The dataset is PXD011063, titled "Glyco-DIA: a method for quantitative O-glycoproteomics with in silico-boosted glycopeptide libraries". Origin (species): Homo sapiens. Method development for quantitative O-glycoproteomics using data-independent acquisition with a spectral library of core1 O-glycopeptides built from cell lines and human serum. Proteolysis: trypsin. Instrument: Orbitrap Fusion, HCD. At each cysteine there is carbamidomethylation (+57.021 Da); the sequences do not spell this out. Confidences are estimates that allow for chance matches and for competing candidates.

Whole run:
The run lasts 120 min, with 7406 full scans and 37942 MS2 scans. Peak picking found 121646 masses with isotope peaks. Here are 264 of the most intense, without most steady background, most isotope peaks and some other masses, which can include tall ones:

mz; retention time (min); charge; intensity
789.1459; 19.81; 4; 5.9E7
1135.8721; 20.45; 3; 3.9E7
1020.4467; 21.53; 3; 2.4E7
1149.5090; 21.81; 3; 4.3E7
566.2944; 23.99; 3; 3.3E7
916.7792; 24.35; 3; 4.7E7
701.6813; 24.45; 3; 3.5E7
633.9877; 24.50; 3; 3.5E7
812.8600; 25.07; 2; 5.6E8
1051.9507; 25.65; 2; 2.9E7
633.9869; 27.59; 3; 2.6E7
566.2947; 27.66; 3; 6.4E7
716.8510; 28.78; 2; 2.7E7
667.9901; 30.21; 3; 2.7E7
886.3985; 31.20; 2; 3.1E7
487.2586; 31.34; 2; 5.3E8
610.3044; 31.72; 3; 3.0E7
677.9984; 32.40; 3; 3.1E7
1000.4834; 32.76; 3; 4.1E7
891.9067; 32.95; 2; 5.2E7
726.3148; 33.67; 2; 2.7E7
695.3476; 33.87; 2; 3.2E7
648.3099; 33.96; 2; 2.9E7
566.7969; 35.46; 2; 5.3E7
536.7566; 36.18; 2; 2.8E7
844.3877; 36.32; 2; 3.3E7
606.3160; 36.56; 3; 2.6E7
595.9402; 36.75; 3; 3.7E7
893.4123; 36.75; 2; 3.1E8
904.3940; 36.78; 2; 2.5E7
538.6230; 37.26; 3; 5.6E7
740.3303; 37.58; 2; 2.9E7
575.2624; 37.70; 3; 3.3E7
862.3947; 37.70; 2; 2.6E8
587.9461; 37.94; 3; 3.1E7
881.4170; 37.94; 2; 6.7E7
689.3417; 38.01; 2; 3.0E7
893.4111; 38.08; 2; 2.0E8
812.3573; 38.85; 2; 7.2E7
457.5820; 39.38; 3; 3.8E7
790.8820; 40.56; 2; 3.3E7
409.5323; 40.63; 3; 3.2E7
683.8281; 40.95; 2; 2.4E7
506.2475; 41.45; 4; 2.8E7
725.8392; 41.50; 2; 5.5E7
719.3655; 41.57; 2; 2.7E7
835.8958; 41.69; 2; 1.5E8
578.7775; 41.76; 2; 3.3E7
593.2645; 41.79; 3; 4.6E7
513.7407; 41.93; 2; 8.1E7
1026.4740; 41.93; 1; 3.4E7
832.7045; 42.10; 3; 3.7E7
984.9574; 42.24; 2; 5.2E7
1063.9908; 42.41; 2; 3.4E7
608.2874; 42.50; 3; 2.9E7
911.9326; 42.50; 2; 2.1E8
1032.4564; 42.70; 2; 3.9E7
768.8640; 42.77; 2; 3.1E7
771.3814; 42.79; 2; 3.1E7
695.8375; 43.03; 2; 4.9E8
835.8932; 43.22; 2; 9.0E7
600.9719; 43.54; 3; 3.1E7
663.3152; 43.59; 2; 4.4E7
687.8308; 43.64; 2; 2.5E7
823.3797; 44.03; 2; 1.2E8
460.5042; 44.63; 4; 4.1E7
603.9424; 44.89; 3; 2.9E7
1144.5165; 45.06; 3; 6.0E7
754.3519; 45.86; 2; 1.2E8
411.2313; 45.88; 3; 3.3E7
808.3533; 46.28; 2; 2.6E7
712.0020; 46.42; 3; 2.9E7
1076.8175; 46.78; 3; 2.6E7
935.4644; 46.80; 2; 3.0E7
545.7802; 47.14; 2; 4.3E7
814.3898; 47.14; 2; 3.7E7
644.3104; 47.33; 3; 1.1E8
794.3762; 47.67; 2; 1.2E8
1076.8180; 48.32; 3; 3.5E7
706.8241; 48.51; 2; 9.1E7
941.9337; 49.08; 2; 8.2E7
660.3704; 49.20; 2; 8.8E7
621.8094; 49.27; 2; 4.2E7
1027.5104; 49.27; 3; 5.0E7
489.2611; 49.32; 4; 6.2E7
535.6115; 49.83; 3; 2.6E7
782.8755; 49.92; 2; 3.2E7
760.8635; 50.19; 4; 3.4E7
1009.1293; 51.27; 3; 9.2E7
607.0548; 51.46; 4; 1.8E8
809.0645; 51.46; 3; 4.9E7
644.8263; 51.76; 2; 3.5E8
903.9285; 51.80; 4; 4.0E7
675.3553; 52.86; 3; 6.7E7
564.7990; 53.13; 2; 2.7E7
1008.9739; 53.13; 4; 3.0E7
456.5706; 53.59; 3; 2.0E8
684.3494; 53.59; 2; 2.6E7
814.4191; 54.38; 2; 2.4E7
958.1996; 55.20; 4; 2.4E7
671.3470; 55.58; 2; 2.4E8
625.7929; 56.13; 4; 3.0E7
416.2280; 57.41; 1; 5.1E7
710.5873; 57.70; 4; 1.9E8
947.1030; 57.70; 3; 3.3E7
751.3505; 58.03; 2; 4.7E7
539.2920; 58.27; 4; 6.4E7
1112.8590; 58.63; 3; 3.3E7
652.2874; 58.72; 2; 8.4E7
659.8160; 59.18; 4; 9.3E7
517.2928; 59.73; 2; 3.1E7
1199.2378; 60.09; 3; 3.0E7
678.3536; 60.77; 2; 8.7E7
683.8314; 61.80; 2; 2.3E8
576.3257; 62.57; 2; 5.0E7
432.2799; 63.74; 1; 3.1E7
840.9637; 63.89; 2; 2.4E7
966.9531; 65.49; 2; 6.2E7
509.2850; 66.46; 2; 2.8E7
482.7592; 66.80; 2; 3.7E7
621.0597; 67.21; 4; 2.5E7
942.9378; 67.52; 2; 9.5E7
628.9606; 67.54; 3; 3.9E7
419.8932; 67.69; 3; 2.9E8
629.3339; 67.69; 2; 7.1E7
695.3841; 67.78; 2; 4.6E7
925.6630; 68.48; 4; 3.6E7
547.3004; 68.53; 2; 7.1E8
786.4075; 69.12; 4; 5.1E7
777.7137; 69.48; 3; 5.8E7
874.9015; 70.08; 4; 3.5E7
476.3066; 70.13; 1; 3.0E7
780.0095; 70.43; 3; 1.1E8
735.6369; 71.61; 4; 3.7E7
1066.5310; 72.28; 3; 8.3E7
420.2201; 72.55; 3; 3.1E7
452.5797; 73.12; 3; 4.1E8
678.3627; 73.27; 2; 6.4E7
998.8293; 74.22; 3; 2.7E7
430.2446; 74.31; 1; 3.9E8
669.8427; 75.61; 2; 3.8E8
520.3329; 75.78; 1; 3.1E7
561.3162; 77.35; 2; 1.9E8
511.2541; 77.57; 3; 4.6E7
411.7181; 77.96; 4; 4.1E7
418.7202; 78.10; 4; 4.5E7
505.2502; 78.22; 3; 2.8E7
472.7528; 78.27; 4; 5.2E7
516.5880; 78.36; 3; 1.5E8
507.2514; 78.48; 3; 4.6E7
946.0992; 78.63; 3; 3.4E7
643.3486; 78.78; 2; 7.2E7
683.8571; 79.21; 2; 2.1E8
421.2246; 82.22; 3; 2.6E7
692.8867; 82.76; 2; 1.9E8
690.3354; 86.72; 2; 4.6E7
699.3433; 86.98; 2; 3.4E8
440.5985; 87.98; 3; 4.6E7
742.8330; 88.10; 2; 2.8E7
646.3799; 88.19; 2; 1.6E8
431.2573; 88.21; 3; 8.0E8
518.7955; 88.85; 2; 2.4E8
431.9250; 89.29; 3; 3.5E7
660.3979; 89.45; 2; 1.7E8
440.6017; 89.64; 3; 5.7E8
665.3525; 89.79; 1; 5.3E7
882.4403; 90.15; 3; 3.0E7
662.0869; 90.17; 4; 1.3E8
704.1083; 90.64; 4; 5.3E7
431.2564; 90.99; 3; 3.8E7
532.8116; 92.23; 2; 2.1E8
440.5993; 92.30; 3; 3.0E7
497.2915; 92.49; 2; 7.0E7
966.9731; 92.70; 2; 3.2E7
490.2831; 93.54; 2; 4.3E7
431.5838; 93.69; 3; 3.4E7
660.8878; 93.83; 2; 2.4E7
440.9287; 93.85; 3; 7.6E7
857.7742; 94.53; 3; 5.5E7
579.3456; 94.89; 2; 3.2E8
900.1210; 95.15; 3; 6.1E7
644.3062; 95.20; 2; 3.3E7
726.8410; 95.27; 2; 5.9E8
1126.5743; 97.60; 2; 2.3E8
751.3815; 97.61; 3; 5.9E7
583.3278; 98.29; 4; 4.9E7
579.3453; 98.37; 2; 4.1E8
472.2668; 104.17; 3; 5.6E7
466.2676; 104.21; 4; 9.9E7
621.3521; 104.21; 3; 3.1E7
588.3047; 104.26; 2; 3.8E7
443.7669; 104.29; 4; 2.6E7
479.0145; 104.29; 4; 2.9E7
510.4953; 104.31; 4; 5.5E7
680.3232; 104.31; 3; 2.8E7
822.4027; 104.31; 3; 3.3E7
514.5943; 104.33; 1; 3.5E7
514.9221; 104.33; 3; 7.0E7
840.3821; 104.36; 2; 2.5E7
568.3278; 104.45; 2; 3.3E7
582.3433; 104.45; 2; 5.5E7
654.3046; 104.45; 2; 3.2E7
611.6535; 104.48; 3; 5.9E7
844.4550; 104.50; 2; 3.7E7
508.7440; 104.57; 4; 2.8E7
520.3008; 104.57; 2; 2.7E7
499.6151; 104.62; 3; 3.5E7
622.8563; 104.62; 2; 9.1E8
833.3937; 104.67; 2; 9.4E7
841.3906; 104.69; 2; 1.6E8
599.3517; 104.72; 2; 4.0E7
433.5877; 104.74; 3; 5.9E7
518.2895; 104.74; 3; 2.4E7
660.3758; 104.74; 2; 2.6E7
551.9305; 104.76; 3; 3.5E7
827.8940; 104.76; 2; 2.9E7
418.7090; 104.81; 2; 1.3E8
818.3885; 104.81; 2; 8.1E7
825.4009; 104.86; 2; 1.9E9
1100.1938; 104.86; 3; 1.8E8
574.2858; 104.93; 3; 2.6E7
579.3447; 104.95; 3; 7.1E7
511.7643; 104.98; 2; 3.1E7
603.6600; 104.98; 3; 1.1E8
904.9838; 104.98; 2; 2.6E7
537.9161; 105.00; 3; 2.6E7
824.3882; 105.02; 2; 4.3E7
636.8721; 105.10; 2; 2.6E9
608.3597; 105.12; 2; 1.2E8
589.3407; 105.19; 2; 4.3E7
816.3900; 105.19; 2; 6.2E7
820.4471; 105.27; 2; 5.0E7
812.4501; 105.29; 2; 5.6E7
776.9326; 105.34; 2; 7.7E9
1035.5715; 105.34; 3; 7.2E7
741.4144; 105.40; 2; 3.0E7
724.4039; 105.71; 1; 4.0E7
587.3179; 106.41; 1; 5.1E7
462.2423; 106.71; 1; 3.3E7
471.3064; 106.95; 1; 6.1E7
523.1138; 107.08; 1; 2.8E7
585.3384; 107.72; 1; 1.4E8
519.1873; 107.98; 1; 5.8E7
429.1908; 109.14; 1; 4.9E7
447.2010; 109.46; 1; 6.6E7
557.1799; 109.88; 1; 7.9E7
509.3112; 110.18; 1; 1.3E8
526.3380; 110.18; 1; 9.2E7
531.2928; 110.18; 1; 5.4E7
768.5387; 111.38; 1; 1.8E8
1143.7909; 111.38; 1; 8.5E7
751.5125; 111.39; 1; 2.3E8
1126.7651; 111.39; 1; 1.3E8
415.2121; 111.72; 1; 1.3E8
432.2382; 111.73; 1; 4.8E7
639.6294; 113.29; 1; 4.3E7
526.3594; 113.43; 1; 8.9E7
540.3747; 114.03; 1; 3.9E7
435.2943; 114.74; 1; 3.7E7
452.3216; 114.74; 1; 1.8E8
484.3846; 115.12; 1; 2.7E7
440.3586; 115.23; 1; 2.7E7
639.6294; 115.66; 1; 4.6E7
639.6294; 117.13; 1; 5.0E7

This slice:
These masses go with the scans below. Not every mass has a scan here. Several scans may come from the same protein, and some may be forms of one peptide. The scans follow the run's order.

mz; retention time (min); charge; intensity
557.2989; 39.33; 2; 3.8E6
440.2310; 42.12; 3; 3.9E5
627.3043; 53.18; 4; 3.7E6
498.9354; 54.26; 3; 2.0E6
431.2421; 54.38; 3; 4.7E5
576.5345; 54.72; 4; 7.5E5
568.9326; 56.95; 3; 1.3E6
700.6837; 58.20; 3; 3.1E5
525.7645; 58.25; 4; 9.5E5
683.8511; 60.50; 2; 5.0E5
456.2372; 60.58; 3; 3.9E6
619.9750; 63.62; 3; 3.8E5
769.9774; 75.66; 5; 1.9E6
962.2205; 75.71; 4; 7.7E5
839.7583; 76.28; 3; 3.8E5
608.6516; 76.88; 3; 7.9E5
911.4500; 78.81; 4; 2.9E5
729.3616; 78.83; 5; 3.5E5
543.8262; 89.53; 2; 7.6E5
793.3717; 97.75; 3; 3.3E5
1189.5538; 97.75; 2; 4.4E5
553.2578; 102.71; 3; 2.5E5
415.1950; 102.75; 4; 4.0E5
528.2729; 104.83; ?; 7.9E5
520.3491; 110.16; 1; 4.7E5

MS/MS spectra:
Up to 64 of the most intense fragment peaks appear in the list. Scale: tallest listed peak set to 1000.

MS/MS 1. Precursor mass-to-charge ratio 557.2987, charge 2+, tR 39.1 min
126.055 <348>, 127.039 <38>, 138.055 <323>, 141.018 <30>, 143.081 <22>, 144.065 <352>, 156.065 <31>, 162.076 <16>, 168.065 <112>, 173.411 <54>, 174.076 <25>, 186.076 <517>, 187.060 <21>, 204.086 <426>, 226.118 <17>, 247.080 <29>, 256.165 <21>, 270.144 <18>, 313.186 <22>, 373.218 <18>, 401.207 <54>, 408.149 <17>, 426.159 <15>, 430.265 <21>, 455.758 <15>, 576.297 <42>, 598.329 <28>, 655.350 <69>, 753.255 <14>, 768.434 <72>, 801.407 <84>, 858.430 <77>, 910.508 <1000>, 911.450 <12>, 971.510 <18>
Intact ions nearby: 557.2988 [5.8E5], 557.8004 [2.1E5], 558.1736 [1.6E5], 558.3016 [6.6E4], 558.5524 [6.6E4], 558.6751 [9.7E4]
Ranking: {"AALGPQPT(O-HexNAc1)R": "90%"}
Protein: Tumor protein p53-inducible protein 13 (TP53I13, Q8NBR0)
Ions assigned: {"HexNAc fragment oxonium": 138.06, "b2": 143.08, "HexNAc fragment oxonium": 144.07, "HexNAc-2H2O oxonium": 168.07, "HexNAc-H2O oxonium": 186.08, "HexNAc oxonium": 204.09, "int PQ": 226.12, "b3": 256.17, "b4": 313.19, "y3": 373.22, "Y0++": 455.76, "y5": 598.33, "y6": 655.35, "y7": 768.43, "Y0": 910.51}

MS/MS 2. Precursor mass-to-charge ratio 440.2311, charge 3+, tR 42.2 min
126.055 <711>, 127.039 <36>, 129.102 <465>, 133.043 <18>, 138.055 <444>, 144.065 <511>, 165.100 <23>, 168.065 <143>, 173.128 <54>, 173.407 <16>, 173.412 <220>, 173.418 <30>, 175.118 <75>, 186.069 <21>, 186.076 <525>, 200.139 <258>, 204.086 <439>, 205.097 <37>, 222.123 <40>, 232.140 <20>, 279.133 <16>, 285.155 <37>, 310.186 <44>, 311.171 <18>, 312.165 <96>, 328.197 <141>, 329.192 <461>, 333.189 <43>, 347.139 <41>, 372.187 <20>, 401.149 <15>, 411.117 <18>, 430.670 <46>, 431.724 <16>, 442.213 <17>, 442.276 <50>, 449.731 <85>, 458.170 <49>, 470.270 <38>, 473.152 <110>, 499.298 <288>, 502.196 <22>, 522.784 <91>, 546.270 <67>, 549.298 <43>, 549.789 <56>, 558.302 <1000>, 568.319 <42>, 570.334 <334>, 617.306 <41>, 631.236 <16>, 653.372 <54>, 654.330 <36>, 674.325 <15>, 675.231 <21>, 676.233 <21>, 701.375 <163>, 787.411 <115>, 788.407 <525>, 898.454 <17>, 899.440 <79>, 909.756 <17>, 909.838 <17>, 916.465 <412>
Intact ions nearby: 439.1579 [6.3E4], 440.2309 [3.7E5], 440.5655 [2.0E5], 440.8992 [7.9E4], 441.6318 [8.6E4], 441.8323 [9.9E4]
Ranking: {"AKQS(O-HexNAc1)MAGIPGR": "90%"}
Protein: Tumor protein p53-inducible protein 13 (TP53I13, Q8NBR0)
Ions assigned: {"HexNAc fragment oxonium": 138.06, "HexNAc fragment oxonium": 144.07, "y3++": 165.10, "HexNAc-2H2O oxonium": 168.07, "y1": 175.12, "HexNAc-H2O oxonium": 186.08, "b2": 200.14, "HexNAc oxonium": 204.09, "y2": 232.14, "b3-H2O": 310.19, "b3-NH3": 311.17, "y3-NH3": 312.17, "b3": 328.20, "y3": 329.19, "int QSM": 347.14, "y4": 442.28, "y9-H2O++": 449.73, "y5": 499.30, "y10++": 522.78, "b5": 546.27, "Y0++": 558.30, "y6": 570.33, "b6": 617.31, "b7": 674.33, "y7": 701.38, "b8": 787.41, "y8": 788.41, "y9-H2O": 898.45, "y9-NH3": 899.44, "y9": 916.47}

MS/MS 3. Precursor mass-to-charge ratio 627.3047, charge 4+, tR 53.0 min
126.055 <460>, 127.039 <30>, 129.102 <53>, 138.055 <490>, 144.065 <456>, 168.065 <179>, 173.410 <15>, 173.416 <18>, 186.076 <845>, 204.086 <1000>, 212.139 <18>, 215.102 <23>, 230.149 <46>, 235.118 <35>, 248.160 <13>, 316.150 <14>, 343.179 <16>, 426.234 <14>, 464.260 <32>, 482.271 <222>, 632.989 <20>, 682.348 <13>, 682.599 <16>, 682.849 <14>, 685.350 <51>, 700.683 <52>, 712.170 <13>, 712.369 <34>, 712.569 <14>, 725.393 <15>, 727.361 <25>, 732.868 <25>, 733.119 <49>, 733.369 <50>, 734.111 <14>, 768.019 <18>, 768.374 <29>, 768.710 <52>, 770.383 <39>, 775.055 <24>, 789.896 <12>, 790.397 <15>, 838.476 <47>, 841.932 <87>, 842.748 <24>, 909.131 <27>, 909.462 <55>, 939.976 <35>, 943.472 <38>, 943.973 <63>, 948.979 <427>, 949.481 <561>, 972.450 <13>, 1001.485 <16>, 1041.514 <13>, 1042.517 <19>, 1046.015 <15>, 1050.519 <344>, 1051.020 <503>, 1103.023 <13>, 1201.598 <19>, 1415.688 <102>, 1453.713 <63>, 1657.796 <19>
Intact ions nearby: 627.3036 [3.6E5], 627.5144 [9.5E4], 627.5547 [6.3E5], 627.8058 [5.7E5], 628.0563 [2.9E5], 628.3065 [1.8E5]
Ranking: not identified

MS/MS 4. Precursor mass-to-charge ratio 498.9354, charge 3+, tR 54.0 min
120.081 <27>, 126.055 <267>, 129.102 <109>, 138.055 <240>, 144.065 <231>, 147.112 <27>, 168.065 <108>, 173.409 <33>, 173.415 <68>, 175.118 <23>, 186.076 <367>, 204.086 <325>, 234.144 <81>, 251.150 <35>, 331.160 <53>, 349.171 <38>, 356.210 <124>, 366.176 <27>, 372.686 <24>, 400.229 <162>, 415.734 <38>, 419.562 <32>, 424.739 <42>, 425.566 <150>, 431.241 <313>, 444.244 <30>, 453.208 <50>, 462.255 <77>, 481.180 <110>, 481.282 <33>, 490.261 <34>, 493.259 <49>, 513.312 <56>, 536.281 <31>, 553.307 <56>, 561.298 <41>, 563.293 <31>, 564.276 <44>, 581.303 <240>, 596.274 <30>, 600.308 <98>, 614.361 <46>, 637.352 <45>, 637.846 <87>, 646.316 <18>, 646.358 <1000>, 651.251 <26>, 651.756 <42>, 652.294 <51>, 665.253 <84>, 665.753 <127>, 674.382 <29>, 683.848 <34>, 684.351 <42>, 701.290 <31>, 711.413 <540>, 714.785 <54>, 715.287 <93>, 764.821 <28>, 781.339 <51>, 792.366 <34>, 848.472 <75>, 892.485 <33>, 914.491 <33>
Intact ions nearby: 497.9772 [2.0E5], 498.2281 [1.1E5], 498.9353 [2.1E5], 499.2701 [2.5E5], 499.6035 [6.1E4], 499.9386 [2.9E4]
Ranking: {"KSDLHPTLPAGR, carrying O-linked sugar of composition HexNAc1 (+203.079 Da) at an undetermined site": "90%"}
Protein: Cell cycle control protein 50A (TMEM30A, Q9NV96)
Ions assigned: {"HexNAc fragment oxonium": 138.06, "HexNAc fragment oxonium": 144.07, "HexNAc-2H2O oxonium": 168.07, "y1": 175.12, "HexNAc-H2O oxonium": 186.08, "HexNAc oxonium": 204.09, "int LH": 251.15, "b3": 331.16, "y7++": 356.21, "int DLH": 366.18, "y4": 400.23, "y8-H2O++": 415.73, "y8++": 424.74, "Y0+++": 431.24, "b4": 444.24, "int SDLH": 453.21, "y9++": 481.28, "y5": 513.31, "a5": 553.31, "b5-H2O": 563.29, "b5-NH3": 564.28, "b5": 581.30, "y6": 614.36, "Y0++": 646.36, "y7": 711.41, "y8": 848.47, "b8": 892.49}

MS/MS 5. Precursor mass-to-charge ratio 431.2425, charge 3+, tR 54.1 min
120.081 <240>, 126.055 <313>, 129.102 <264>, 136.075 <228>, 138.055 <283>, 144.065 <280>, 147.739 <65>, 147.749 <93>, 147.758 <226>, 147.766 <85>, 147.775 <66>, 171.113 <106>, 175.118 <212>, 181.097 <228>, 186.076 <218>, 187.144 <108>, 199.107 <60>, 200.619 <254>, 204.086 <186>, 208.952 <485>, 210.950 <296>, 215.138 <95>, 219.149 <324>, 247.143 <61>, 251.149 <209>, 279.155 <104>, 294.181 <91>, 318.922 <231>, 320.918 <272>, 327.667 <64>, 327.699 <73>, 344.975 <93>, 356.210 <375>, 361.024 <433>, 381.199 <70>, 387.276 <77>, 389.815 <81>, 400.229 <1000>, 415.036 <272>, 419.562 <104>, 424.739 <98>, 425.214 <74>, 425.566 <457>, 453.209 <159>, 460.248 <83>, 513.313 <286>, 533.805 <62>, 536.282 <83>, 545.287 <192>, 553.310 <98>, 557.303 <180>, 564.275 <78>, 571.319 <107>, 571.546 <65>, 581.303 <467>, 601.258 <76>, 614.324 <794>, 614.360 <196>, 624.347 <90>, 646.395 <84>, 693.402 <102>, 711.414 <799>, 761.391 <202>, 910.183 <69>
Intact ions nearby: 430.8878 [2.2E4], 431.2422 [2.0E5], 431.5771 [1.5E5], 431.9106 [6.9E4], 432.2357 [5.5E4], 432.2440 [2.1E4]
Ranking: {"KSDLHPTLPAGR": "99%"}
Protein: Cell cycle control protein 50A (TMEM30A, Q9NV96)
Ions assigned: {"y1": 175.12, "b2-NH3": 199.11, "y4++": 200.62, "y7++": 356.21, "b7-H2O++": 381.20, "y4": 400.23, "y8++": 424.74, "p-NH3+++": 425.57, "int SDLH": 453.21, "y5": 513.31, "a5": 553.31, "b5-NH3": 564.28, "b5": 581.30, "y6": 614.36, "y7-H2O": 693.40, "y7": 711.41, "b7-H2O": 761.39}

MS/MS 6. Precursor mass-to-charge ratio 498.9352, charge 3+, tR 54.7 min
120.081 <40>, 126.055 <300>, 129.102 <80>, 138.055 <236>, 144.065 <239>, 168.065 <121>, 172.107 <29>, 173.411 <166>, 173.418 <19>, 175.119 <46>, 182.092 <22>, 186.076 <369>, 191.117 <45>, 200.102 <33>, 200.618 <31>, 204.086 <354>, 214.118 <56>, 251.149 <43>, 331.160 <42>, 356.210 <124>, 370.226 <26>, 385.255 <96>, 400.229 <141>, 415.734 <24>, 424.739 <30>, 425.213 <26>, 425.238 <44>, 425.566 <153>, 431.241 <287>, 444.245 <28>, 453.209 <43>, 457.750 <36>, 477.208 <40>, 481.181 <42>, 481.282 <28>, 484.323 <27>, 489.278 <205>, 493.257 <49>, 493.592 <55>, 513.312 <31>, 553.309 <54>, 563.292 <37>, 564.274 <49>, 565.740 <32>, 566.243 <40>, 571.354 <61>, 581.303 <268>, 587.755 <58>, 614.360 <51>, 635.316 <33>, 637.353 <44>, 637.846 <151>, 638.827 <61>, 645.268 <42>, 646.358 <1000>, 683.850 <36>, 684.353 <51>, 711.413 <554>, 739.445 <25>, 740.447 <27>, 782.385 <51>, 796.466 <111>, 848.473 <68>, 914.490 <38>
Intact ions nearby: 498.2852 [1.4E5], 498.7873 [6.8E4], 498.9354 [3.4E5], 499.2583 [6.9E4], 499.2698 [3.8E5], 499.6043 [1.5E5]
Ranking: {"KSDLHPTLPAGR plus O-linked sugar of composition HexNAc1 (+203.079 Da), site not determined": "90%"}
Protein: Cell cycle control protein 50A (TMEM30A, Q9NV96)
Ions assigned: {"HexNAc fragment oxonium": 138.06, "HexNAc fragment oxonium": 144.07, "HexNAc-2H2O oxonium": 168.07, "y1": 175.12, "HexNAc-H2O oxonium": 186.08, "y4++": 200.62, "HexNAc oxonium": 204.09, "int LH": 251.15, "b3": 331.16, "y7++": 356.21, "y4": 400.23, "y8-H2O++": 415.73, "y8++": 424.74, "Y0+++": 431.24, "b4": 444.25, "int SDLH": 453.21, "y9++": 481.28, "y5": 513.31, "a5": 553.31, "b5-H2O": 563.29, "b5-NH3": 564.27, "b5": 581.30, "y6": 614.36, "Y0++": 646.36, "y7": 711.41, "y8": 848.47}

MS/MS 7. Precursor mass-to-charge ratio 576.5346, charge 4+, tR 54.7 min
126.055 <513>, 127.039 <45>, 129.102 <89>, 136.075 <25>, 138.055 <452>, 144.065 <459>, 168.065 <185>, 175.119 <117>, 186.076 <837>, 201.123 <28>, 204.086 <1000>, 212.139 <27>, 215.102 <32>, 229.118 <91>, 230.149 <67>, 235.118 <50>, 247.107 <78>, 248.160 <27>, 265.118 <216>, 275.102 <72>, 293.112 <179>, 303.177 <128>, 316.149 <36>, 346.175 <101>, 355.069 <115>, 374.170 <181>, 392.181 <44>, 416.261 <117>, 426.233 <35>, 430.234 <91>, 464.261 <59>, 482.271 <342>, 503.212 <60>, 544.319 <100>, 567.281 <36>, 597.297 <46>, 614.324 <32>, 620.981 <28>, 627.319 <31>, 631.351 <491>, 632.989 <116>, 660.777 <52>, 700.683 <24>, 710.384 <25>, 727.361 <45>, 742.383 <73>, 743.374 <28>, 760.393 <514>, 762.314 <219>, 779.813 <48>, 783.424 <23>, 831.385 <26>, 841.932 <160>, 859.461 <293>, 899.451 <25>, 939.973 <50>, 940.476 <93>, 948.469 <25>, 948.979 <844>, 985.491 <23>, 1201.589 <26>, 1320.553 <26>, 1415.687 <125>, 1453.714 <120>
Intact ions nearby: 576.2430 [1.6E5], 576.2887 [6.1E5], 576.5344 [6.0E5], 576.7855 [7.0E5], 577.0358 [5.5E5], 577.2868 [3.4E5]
Ranking: {"VDTKPLEESSTLDPHTK with O-linked sugar of composition HexNAc2 (+406.159 Da) (unlocalised)": "90%"}
Protein: Nidogen-2 (NID2, Q14112)
Ions assigned: {"y1-H2O": 129.10, "HexNAc fragment oxonium": 138.06, "HexNAc fragment oxonium": 144.07, "HexNAc-2H2O oxonium": 168.07, "HexNAc-H2O oxonium": 186.08, "int LD-CO": 201.12, "HexNAc oxonium": 204.09, "b2": 215.10, "int LD": 229.12, "y2-H2O": 230.15, "int PH": 235.12, "y2": 248.16, "b3": 316.15, "b4-H2O": 426.23, "y4-H2O": 464.26, "y4": 482.27, "y5": 597.30, "Y0+++": 632.99, "Y1+++": 700.68, "y6": 710.38, "y13++": 727.36, "b7": 783.42, "y15++": 841.93, "y16++": 899.45, "Y0++": 948.98, "y9": 985.49, "b13": 1415.69, "y13": 1453.71}

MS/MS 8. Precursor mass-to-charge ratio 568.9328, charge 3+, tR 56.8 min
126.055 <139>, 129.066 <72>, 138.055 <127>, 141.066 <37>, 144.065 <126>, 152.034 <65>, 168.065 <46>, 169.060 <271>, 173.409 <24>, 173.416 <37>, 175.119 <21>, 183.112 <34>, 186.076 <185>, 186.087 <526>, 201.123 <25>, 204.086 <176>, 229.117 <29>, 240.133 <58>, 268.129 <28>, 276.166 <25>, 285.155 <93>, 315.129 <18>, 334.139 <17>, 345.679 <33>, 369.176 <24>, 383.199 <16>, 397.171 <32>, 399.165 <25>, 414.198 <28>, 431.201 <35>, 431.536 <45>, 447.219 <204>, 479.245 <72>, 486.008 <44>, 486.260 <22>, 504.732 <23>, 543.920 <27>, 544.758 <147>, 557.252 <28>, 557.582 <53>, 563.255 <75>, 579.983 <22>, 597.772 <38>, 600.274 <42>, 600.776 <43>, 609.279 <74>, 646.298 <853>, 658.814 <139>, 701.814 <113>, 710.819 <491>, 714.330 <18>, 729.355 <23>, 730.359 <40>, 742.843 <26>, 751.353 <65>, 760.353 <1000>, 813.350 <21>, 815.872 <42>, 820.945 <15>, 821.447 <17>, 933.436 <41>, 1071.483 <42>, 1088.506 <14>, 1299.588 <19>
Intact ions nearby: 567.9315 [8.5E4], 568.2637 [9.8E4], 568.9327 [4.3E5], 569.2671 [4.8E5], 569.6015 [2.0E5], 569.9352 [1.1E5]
Ranking: {"GQVEPWDERET(O-HexNAc1)R": "90%"}
Protein: Nidogen-2 (NID2, Q14112)
Ions assigned: {"HexNAc fragment oxonium": 138.06, "HexNAc fragment oxonium": 144.07, "HexNAc-2H2O oxonium": 168.07, "b2-NH3": 169.06, "y1": 175.12, "HexNAc-H2O oxonium": 186.08, "b2": 186.09, "HexNAc oxonium": 204.09, "b3-NH3": 268.13, "y2": 276.17, "b3": 285.16, "y5++": 345.68, "b4-NH3": 397.17, "int PWD": 399.17, "b4": 414.20, "y8++": 544.76, "y9-H2O++": 600.27, "y9-H2O++ M+1": 600.78, "y9++": 609.28, "y10++": 658.81, "y11-NH3++": 714.33, "Y0++": 751.35, "int PWDERE": 813.35, "y8-NH3": 1071.48, "y8": 1088.51, "y10-NH3": 1299.59}

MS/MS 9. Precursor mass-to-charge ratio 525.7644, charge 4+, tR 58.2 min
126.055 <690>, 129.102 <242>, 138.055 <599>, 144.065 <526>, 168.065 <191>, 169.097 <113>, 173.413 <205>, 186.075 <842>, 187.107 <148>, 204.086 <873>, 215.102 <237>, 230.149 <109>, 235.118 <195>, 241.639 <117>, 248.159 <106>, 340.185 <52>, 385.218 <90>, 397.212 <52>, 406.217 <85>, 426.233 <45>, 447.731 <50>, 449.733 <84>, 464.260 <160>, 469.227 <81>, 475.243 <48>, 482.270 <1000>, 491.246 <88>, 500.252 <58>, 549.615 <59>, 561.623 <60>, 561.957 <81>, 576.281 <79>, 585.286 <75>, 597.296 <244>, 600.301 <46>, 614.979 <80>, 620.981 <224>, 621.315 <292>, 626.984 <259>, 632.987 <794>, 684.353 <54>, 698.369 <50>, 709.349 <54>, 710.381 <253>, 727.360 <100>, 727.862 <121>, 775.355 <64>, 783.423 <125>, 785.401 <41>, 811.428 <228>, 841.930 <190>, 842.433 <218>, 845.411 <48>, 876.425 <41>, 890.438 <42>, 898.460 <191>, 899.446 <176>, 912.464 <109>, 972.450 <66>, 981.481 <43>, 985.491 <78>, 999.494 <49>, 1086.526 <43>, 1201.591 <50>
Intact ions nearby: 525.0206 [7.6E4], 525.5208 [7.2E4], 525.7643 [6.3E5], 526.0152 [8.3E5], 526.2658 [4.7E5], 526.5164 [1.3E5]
Ranking: {"VDTKPLEESSTLDPHTK + O-linked sugar of composition HexNAc1 (+203.079 Da) (site open)": "90%"}
Protein: Nidogen-2 (NID2, Q14112)
Ions assigned: {"y1-H2O": 129.10, "HexNAc fragment oxonium": 138.06, "HexNAc fragment oxonium": 144.07, "HexNAc-2H2O oxonium": 168.07, "HexNAc-H2O oxonium": 186.08, "a2": 187.11, "HexNAc oxonium": 204.09, "b2": 215.10, "y2-H2O": 230.15, "int PH": 235.12, "y4++": 241.64, "y2": 248.16, "int PLE": 340.19, "y3": 385.22, "y7-H2O++": 397.21, "y7++": 406.22, "b4-H2O": 426.23, "b8-H2O++": 447.73, "y8++": 449.73, "y4-H2O": 464.26, "int PLEE": 469.23, "y4": 482.27, "b9-H2O++": 491.25, "b9++": 500.25, "y15+++": 561.62, "y15+++ M+1": 561.96, "b11-H2O++": 585.29, "y5": 597.30, "Y0+++": 632.99, "y6": 710.38, "y13++": 727.36, "y13++ M+1": 727.86, "b7": 783.42, "y7": 811.43, "y15++": 841.93, "y15++ M+1": 842.43, "y16-H2O++": 890.44, "y8": 898.46, "y16++": 899.45, "b8": 912.46, "b9-H2O": 981.48, "y9": 985.49, "b9": 999.49, "b10": 1086.53}

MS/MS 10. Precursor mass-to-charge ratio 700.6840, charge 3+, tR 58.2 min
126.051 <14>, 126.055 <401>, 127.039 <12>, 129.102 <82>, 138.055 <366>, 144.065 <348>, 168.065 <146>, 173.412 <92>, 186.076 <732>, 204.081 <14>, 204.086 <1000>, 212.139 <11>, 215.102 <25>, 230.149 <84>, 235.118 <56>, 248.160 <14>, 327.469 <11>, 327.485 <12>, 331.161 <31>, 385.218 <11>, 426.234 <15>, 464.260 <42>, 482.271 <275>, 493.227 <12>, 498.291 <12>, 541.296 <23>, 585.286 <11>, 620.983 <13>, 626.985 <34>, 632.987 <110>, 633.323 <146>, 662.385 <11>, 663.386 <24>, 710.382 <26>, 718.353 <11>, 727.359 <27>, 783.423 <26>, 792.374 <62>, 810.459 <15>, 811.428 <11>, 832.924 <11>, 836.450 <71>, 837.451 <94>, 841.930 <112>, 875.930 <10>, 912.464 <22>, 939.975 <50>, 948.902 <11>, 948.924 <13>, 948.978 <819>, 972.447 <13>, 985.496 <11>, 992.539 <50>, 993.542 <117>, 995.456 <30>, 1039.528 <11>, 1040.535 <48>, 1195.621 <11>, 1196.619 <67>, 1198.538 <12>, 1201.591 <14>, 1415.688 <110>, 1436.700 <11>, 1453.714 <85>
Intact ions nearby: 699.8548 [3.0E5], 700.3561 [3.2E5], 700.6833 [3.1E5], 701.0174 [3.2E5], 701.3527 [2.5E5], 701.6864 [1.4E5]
Ranking: {"VDTKPLEESSTLDPHTK + O-linked sugar of composition HexNAc1 (+203.079 Da) (site open)": "90%"}
Protein: Nidogen-2 (NID2, Q14112)
Ions assigned: {"y1-H2O": 129.10, "HexNAc fragment oxonium": 138.06, "HexNAc fragment oxonium": 144.07, "HexNAc-2H2O oxonium": 168.07, "HexNAc-H2O oxonium": 186.08, "HexNAc oxonium": 204.09, "b2": 215.10, "y2-H2O": 230.15, "int PH": 235.12, "y2": 248.16, "y3": 385.22, "b4-H2O": 426.23, "y4-H2O": 464.26, "y4": 482.27, "b5": 541.30, "b11-H2O++": 585.29, "Y0+++": 632.99, "Y0+++ M+1": 633.32, "y6": 710.38, "y13-H2O++": 718.35, "y13++": 727.36, "b7": 783.42, "y7": 811.43, "y15-H2O++": 832.92, "y15++": 841.93, "b16++": 875.93, "b8": 912.46, "Y0++": 948.98, "y9": 985.50, "b13": 1415.69, "y13": 1453.71}

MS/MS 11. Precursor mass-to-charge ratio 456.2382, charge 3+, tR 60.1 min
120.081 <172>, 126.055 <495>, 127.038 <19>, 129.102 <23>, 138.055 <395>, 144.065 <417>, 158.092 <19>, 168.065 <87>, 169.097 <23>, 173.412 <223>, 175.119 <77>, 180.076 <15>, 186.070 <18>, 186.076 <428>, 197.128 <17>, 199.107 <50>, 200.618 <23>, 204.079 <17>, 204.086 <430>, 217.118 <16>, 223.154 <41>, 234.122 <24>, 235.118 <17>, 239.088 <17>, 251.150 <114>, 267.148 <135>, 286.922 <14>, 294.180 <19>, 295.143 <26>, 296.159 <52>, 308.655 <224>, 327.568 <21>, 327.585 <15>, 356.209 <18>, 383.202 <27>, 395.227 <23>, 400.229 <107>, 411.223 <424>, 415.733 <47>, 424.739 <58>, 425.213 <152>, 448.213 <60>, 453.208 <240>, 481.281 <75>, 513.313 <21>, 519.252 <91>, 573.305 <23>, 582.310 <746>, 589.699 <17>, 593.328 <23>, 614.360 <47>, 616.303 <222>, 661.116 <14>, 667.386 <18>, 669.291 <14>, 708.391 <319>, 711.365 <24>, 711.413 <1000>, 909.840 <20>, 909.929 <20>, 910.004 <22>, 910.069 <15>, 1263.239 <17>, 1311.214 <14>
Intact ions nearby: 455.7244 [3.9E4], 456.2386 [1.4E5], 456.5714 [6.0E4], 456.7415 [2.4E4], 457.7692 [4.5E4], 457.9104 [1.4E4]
Ranking: {"SDLHPTLPAGR with O-linked sugar of composition HexNAc1 (+203.079 Da); the site is not settled": "90%"}
Protein: Cell cycle control protein 50A (TMEM30A, Q9NV96)
Ions assigned: {"HexNAc fragment oxonium": 138.06, "HexNAc fragment oxonium": 144.07, "y1-NH3": 158.09, "HexNAc-2H2O oxonium": 168.07, "int PA": 169.10, "y1": 175.12, "HexNAc-H2O oxonium": 186.08, "int PT": 199.11, "y4++": 200.62, "HexNAc oxonium": 204.09, "int LH-CO": 223.15, "int HP": 235.12, "int LH": 251.15, "y7++": 356.21, "y4-NH3": 383.20, "y4": 400.23, "y8-H2O++": 415.73, "y8++": 424.74, "a4": 425.21, "b4": 453.21, "y9++": 481.28, "y5": 513.31, "Y0++": 582.31, "y6": 614.36, "y7": 711.41}

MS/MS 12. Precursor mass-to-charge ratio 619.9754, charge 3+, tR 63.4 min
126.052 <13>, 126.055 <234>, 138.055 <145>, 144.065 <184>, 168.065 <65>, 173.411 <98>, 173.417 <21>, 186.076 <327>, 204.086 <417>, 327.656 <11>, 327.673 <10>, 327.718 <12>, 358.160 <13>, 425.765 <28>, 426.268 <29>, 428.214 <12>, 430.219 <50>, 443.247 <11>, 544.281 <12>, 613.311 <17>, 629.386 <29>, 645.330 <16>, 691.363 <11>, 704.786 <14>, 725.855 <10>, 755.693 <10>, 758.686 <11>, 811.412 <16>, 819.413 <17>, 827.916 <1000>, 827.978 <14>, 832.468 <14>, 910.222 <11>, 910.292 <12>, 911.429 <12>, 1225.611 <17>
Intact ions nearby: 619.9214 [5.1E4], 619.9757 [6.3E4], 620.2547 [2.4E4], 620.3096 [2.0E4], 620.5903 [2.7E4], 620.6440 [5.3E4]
Ranking: no reliable match

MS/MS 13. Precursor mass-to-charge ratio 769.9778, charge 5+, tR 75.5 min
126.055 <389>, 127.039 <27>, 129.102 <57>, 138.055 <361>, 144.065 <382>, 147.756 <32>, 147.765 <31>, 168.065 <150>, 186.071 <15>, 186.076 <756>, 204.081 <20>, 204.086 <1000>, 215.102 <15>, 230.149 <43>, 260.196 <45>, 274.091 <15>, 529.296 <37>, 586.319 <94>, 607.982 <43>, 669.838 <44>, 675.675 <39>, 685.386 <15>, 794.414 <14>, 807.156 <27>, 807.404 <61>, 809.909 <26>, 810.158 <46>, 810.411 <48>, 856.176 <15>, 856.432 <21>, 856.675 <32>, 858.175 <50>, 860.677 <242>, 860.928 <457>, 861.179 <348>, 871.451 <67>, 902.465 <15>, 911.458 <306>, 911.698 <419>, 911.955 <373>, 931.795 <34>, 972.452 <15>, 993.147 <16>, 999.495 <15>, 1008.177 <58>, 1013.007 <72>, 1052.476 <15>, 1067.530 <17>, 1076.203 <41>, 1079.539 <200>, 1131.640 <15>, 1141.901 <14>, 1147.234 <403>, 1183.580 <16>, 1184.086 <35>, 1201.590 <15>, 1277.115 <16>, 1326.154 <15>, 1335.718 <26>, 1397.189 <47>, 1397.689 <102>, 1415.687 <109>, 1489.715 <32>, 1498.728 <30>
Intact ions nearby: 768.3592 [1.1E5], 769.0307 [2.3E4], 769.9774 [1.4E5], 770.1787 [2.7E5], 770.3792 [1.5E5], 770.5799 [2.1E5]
Ranking: unassigned

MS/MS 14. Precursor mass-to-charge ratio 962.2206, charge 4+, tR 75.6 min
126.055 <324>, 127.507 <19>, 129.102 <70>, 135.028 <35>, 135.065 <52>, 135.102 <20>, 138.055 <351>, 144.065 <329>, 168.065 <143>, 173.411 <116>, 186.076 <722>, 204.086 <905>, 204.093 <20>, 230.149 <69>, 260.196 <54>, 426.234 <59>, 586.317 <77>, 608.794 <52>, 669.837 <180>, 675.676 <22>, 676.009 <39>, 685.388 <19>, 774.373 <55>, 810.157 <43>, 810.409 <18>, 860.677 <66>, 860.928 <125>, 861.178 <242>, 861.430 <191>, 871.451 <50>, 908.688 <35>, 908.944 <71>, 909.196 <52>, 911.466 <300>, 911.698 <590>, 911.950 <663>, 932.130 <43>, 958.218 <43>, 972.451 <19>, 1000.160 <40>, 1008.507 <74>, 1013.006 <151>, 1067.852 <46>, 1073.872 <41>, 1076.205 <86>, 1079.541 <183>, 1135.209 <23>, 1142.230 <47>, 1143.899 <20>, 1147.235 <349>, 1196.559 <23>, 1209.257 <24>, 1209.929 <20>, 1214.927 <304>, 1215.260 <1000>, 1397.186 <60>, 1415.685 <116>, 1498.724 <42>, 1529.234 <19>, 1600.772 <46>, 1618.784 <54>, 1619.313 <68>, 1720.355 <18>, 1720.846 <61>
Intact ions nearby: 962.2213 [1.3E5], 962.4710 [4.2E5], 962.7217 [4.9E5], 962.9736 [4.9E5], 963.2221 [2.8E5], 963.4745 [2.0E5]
Ranking: no reliable match

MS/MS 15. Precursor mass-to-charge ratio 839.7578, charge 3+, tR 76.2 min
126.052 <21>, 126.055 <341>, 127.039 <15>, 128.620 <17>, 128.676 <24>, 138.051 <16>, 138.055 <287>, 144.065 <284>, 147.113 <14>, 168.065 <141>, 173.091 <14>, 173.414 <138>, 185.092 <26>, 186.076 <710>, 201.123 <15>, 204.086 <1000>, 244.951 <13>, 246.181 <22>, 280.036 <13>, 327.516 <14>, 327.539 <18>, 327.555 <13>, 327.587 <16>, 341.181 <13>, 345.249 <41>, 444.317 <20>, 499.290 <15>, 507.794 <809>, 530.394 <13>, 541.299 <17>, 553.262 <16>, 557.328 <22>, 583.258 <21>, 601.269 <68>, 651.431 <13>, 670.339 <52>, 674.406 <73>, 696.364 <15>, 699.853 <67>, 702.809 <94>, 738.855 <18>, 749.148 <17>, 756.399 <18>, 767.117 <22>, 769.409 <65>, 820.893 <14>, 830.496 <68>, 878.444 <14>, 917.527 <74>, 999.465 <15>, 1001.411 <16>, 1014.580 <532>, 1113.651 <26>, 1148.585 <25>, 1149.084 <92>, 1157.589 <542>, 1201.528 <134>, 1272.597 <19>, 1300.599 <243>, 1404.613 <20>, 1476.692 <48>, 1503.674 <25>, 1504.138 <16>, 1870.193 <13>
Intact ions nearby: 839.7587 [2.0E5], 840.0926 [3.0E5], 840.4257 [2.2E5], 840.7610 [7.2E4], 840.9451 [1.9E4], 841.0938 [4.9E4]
Ranking: {"VTTVASHTSDSDVPSGVTEVVVK with O-linked sugar of composition HexNAc1 (+203.079 Da) (unlocalised)": "90%"}
Protein: Clusterin (CLU, P10909)
Ions assigned: {"HexNAc fragment oxonium": 138.06, "HexNAc fragment oxonium": 144.07, "y1": 147.11, "HexNAc-2H2O oxonium": 168.07, "int PS": 185.09, "HexNAc-H2O oxonium": 186.08, "b2": 201.12, "HexNAc oxonium": 204.09, "y2": 246.18, "int VPSG": 341.18, "y3": 345.25, "y4": 444.32, "y10++": 507.79, "b6-H2O": 541.30, "y11++": 557.33, "b12++": 601.27, "y6": 674.41, "b7": 696.36, "b17++": 820.89, "y8": 830.50, "y17++": 878.44, "y9": 917.53, "b10": 999.47, "y10": 1014.58, "y11": 1113.65, "Y0++": 1157.59, "b12": 1201.53, "a13": 1272.60, "b13": 1300.60}

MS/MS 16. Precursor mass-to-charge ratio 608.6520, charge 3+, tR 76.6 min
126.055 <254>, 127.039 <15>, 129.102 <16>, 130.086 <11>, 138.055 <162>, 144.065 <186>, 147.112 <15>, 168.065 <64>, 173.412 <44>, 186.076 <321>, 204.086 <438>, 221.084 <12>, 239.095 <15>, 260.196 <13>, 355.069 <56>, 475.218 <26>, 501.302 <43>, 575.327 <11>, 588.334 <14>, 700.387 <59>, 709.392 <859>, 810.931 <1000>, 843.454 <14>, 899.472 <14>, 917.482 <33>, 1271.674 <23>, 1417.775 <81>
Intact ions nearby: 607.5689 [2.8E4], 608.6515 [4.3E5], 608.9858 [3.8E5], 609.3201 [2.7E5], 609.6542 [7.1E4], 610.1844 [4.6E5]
Ranking: no confident match

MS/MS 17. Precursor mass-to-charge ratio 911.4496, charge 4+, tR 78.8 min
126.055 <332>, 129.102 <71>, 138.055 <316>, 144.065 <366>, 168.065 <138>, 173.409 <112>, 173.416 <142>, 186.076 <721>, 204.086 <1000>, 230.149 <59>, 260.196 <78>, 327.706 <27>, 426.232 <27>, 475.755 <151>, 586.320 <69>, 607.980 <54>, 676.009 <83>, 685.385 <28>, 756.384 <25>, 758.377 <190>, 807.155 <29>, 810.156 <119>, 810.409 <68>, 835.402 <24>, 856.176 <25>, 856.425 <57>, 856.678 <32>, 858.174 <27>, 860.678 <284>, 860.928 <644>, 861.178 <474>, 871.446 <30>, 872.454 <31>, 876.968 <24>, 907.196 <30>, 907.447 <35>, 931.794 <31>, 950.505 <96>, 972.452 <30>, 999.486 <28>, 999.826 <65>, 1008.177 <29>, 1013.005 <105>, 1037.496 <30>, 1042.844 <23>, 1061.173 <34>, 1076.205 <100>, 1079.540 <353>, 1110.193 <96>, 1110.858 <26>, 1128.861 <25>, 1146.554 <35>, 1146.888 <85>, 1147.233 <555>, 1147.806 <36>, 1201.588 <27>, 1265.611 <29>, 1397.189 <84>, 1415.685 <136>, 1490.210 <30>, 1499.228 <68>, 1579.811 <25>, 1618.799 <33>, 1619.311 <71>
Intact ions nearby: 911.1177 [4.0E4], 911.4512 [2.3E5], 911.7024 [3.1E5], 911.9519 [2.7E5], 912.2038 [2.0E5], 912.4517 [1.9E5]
Ranking: none found

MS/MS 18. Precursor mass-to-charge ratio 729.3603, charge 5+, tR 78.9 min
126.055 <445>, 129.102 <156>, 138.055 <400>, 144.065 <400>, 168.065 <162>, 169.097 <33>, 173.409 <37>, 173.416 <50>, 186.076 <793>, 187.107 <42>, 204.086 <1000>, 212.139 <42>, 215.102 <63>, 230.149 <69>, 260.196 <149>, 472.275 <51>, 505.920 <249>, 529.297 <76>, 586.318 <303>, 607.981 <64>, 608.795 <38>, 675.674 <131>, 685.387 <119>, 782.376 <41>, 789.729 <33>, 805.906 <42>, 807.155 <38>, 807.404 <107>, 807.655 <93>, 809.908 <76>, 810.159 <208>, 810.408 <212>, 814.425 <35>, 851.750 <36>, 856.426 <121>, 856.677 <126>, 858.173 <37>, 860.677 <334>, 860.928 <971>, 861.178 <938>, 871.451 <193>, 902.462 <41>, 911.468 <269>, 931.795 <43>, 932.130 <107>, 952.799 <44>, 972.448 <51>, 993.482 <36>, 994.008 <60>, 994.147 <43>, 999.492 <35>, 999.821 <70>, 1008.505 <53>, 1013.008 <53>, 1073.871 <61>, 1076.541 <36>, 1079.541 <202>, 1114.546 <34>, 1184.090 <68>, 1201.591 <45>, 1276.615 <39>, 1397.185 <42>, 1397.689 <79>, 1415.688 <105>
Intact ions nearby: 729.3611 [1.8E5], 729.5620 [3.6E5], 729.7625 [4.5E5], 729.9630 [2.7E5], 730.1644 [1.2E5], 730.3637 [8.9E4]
Ranking: none found

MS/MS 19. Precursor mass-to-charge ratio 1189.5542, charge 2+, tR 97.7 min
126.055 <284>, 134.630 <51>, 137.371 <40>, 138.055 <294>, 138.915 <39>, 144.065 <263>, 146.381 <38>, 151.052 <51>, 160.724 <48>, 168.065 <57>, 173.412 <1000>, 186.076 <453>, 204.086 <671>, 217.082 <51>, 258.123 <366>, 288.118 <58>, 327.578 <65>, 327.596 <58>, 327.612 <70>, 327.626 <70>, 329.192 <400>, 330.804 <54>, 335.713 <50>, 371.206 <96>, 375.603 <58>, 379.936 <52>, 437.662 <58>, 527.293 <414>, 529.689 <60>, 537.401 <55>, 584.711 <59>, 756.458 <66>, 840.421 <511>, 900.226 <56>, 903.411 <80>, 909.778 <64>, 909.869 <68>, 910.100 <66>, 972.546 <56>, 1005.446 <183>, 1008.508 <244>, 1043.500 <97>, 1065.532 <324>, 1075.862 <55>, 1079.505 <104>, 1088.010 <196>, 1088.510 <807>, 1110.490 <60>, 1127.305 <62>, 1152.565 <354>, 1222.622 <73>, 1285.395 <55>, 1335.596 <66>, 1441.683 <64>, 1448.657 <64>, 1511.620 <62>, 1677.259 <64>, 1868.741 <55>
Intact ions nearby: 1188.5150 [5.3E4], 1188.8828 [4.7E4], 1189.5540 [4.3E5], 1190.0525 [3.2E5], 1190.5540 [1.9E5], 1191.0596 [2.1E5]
Ranking: {"AWIYCESLSGPAPSEPTPGR, carrying O-linked sugar of composition HexNAc1 (+203.079 Da) at an undetermined site": "90%"}
Protein: Tumor protein p53-inducible protein 13 (TP53I13, Q8NBR0)
Ions assigned: {"HexNAc fragment oxonium": 138.06, "HexNAc fragment oxonium": 144.07, "HexNAc-2H2O oxonium": 168.07, "HexNAc-H2O oxonium": 186.08, "HexNAc oxonium": 204.09, "int ES": 217.08, "b2": 258.12, "y3": 329.19, "b3": 371.21, "y5": 527.29, "y8": 840.42, "b8-H2O": 1005.45, "y10": 1008.51, "y11": 1065.53, "Y0++": 1088.01, "b9": 1110.49, "y12": 1152.57, "b12": 1335.60}

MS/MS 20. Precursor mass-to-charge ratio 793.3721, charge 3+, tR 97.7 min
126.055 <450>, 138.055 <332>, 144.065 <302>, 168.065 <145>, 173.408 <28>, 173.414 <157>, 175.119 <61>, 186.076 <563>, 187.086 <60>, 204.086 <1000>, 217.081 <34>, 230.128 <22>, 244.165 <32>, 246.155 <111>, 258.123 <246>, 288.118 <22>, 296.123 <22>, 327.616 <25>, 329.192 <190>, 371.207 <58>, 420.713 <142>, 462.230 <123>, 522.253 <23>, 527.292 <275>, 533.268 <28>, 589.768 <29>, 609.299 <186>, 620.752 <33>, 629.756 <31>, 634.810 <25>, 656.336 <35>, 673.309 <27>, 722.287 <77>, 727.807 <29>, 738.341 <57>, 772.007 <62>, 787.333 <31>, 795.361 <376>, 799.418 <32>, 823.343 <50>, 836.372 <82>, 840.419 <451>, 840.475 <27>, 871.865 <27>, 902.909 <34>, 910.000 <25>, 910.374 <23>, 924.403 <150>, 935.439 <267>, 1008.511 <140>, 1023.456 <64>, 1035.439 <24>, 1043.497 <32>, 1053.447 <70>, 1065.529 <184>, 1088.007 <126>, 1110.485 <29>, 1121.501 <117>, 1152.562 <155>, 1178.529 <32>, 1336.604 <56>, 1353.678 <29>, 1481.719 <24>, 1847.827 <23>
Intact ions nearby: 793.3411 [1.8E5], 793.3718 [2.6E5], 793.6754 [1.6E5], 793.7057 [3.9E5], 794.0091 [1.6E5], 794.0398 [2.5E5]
Ranking: {"AWIYCESLSGPAPSEPTPGR + O-linked sugar of composition HexNAc1 (+203.079 Da) (site open)": "90%"}
Protein: Tumor protein p53-inducible protein 13 (TP53I13, Q8NBR0)
Ions assigned: {"HexNAc fragment oxonium": 138.06, "HexNAc fragment oxonium": 144.07, "HexNAc-2H2O oxonium": 168.07, "y1": 175.12, "HexNAc-H2O oxonium": 186.08, "HexNAc oxonium": 204.09, "int ES": 217.08, "a2": 230.13, "b2": 258.12, "y3": 329.19, "b3": 371.21, "y8++": 420.71, "y5": 527.29, "y11++": 533.27, "y6": 656.34, "b6": 823.34, "y8": 840.42, "y17++": 902.91, "b7": 910.37, "y10": 1008.51, "b8": 1023.46, "y11": 1065.53, "Y0++": 1088.01, "b9": 1110.49, "y12": 1152.56, "y15": 1481.72}

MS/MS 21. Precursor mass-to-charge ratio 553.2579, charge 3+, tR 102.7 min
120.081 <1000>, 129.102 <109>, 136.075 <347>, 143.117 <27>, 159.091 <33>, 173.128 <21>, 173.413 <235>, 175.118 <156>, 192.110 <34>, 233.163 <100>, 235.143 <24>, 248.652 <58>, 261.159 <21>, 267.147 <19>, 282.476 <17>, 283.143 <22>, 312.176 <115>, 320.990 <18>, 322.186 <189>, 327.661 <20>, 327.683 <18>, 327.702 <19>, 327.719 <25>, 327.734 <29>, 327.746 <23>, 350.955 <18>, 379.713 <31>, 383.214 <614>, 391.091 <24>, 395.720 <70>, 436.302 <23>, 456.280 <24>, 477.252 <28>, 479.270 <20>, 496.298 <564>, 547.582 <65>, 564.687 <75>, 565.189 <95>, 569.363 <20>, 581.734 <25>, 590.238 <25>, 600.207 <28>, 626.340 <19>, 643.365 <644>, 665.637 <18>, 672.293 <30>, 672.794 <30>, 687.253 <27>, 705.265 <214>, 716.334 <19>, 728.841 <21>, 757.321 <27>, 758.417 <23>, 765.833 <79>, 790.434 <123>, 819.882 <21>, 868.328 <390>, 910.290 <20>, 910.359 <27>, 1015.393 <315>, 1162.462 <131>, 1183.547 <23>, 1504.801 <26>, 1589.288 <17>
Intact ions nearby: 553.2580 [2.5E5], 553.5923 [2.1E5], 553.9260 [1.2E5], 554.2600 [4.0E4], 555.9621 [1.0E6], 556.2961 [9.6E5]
Ranking: {"KWCDDYFFIAHR": "99%"}
Protein: Oxygen-dependent coproporphyrinogen-III oxidase, mitochondrial (CPOX, P36551)
Ions assigned: {"F immonium": 120.08, "Y immonium": 136.08, "W immonium": 159.09, "y1": 175.12, "y3++": 192.11, "int FI-CO": 233.16, "y4++": 248.65, "int FI": 261.16, "y2": 312.18, "y5++": 322.19, "y3": 383.21, "int CDD": 391.09, "y6++": 395.72, "y7++": 477.25, "y4-NH3": 479.27, "y4": 496.30, "p-NH3+++": 547.58, "b8++": 581.73, "b4": 590.24, "y5-NH3": 626.34, "y5": 643.37, "y10++": 672.29, "y10++ M+1": 672.79, "b5-H2O": 687.25, "b5": 705.27, "y6": 790.43, "b6": 868.33, "b7": 1015.39, "b8": 1162.46, "y9": 1183.55}

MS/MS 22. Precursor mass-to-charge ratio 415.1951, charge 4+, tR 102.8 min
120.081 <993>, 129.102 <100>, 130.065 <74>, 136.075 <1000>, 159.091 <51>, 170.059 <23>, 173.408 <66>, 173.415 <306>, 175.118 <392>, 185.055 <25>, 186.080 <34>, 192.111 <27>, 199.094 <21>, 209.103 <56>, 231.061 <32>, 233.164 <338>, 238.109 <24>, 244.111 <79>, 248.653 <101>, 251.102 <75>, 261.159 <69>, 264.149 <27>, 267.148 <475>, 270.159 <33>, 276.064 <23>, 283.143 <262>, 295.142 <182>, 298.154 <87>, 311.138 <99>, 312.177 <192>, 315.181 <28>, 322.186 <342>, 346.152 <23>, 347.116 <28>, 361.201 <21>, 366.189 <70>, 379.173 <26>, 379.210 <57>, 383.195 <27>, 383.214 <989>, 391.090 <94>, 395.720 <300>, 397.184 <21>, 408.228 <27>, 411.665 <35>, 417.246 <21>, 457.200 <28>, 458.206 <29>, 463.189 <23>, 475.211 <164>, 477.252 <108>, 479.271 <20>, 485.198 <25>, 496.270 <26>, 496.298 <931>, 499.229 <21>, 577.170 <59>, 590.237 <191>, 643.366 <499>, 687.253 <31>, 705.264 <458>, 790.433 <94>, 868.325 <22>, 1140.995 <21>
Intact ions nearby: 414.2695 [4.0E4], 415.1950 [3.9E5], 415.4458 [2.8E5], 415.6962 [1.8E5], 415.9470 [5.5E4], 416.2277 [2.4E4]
Same neutral mass as scan 21, in a different charge state and at about the same time. Recurring here: that scan's y3++, y4, y4++, y5, y5++, y6, y6++ and y7++.
Ranking: {"KWCDDYFFIAHR": "99%"}
Protein: Oxygen-dependent coproporphyrinogen-III oxidase, mitochondrial (CPOX, P36551)
Ions assigned: {"F immonium": 120.08, "Y immonium": 136.08, "W immonium": 159.09, "y1": 175.12, "y3++": 192.11, "int AH": 209.10, "int DD": 231.06, "int FI-CO": 233.16, "b3++": 238.11, "y4++": 248.65, "int FI": 261.16, "y6+++": 264.15, "int FF-CO": 267.15, "int CD": 276.06, "int YF-CO": 283.14, "int FF": 295.14, "b2-NH3": 298.15, "int YF": 311.14, "y2": 312.18, "b2": 315.18, "y5++": 322.19, "int WC": 347.12, "y3-NH3": 366.19, "y3": 383.21, "int CDD": 391.09, "y6++": 395.72, "int FFI": 408.23, "b3-H2O": 457.20, "int YFF": 458.21, "b3": 475.21, "y7++": 477.25, "y4-NH3": 479.27, "y4": 496.30, "int WCDD": 577.17, "b4": 590.24, "y5": 643.37, "b5-H2O": 687.25, "b5": 705.26, "y6": 790.43, "b6": 868.33}

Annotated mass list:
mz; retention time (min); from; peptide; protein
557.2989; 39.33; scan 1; AALGPQPT(O-HexNAc1)R; TP53I13
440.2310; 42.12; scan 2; AKQS(O-HexNAc1)MAGIPGR; TP53I13
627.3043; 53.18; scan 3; unknown; -
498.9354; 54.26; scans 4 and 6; KSDLHPTLPAGR and O-linked sugar of composition HexNAc1 (+203.079 Da), position not fixed by the fragments; TMEM30A
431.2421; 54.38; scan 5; KSDLHPTLPAGR; TMEM30A
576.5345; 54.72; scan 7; VDTKPLEESSTLDPHTK with O-linked sugar of composition HexNAc2 (+406.159 Da); the site is not settled; NID2
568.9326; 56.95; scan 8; GQVEPWDERET(O-HexNAc1)R; NID2
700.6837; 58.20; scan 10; VDTKPLEESSTLDPHTK with O-linked sugar of composition HexNAc1 (+203.079 Da); the site is not settled; NID2
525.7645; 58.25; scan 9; VDTKPLEESSTLDPHTK with O-linked sugar of composition HexNAc1 (+203.079 Da); the site is not settled; NID2
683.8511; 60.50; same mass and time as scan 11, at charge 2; SDLHPTLPAGR, carrying O-linked sugar of composition HexNAc1 (+203.079 Da) at an undetermined site; TMEM30A
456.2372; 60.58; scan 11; SDLHPTLPAGR with O-linked sugar of composition HexNAc1 (+203.079 Da) (unlocalised); TMEM30A
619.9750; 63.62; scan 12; unknown; -
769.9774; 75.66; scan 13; unknown; -
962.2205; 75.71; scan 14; unknown; -
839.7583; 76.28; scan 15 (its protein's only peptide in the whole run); VTTVASHTSDSDVPSGVTEVVVK, carrying O-linked sugar of composition HexNAc1 (+203.079 Da) at an undetermined site; CLU (rests on one peptide)
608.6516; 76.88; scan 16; unknown; -
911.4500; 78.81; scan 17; unknown; -
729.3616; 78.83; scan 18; unknown; -
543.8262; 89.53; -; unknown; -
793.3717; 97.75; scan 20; AWIYCESLSGPAPSEPTPGR + O-linked sugar of composition HexNAc1 (+203.079 Da) (site open); TP53I13
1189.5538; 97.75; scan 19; AWIYCESLSGPAPSEPTPGR, carrying O-linked sugar of composition HexNAc1 (+203.079 Da) at an undetermined site; TP53I13
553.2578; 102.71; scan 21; KWCDDYFFIAHR; CPOX
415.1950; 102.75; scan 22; KWCDDYFFIAHR; CPOX
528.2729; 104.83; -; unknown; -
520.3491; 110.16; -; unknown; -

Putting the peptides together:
- Scans 1, 2, 19 and 20: 3 peptides of Tumor protein p53-inducible protein 13 (TP53I13, Q8NBR0). These scans cover residues 142-161, 209-217 and 232-242 of its 393 residues.
- Scans 4, 5, 6 and 11: 2 peptides of Cell cycle control protein 50A (TMEM30A, Q9NV96). These scans cover residues 279-290 of its 361 residues.
- Scans 7, 8, 9 and 10: 2 peptides of Nidogen-2 (NID2, Q14112). These scans cover residues 350-366 and 381-392 of its 1375 residues.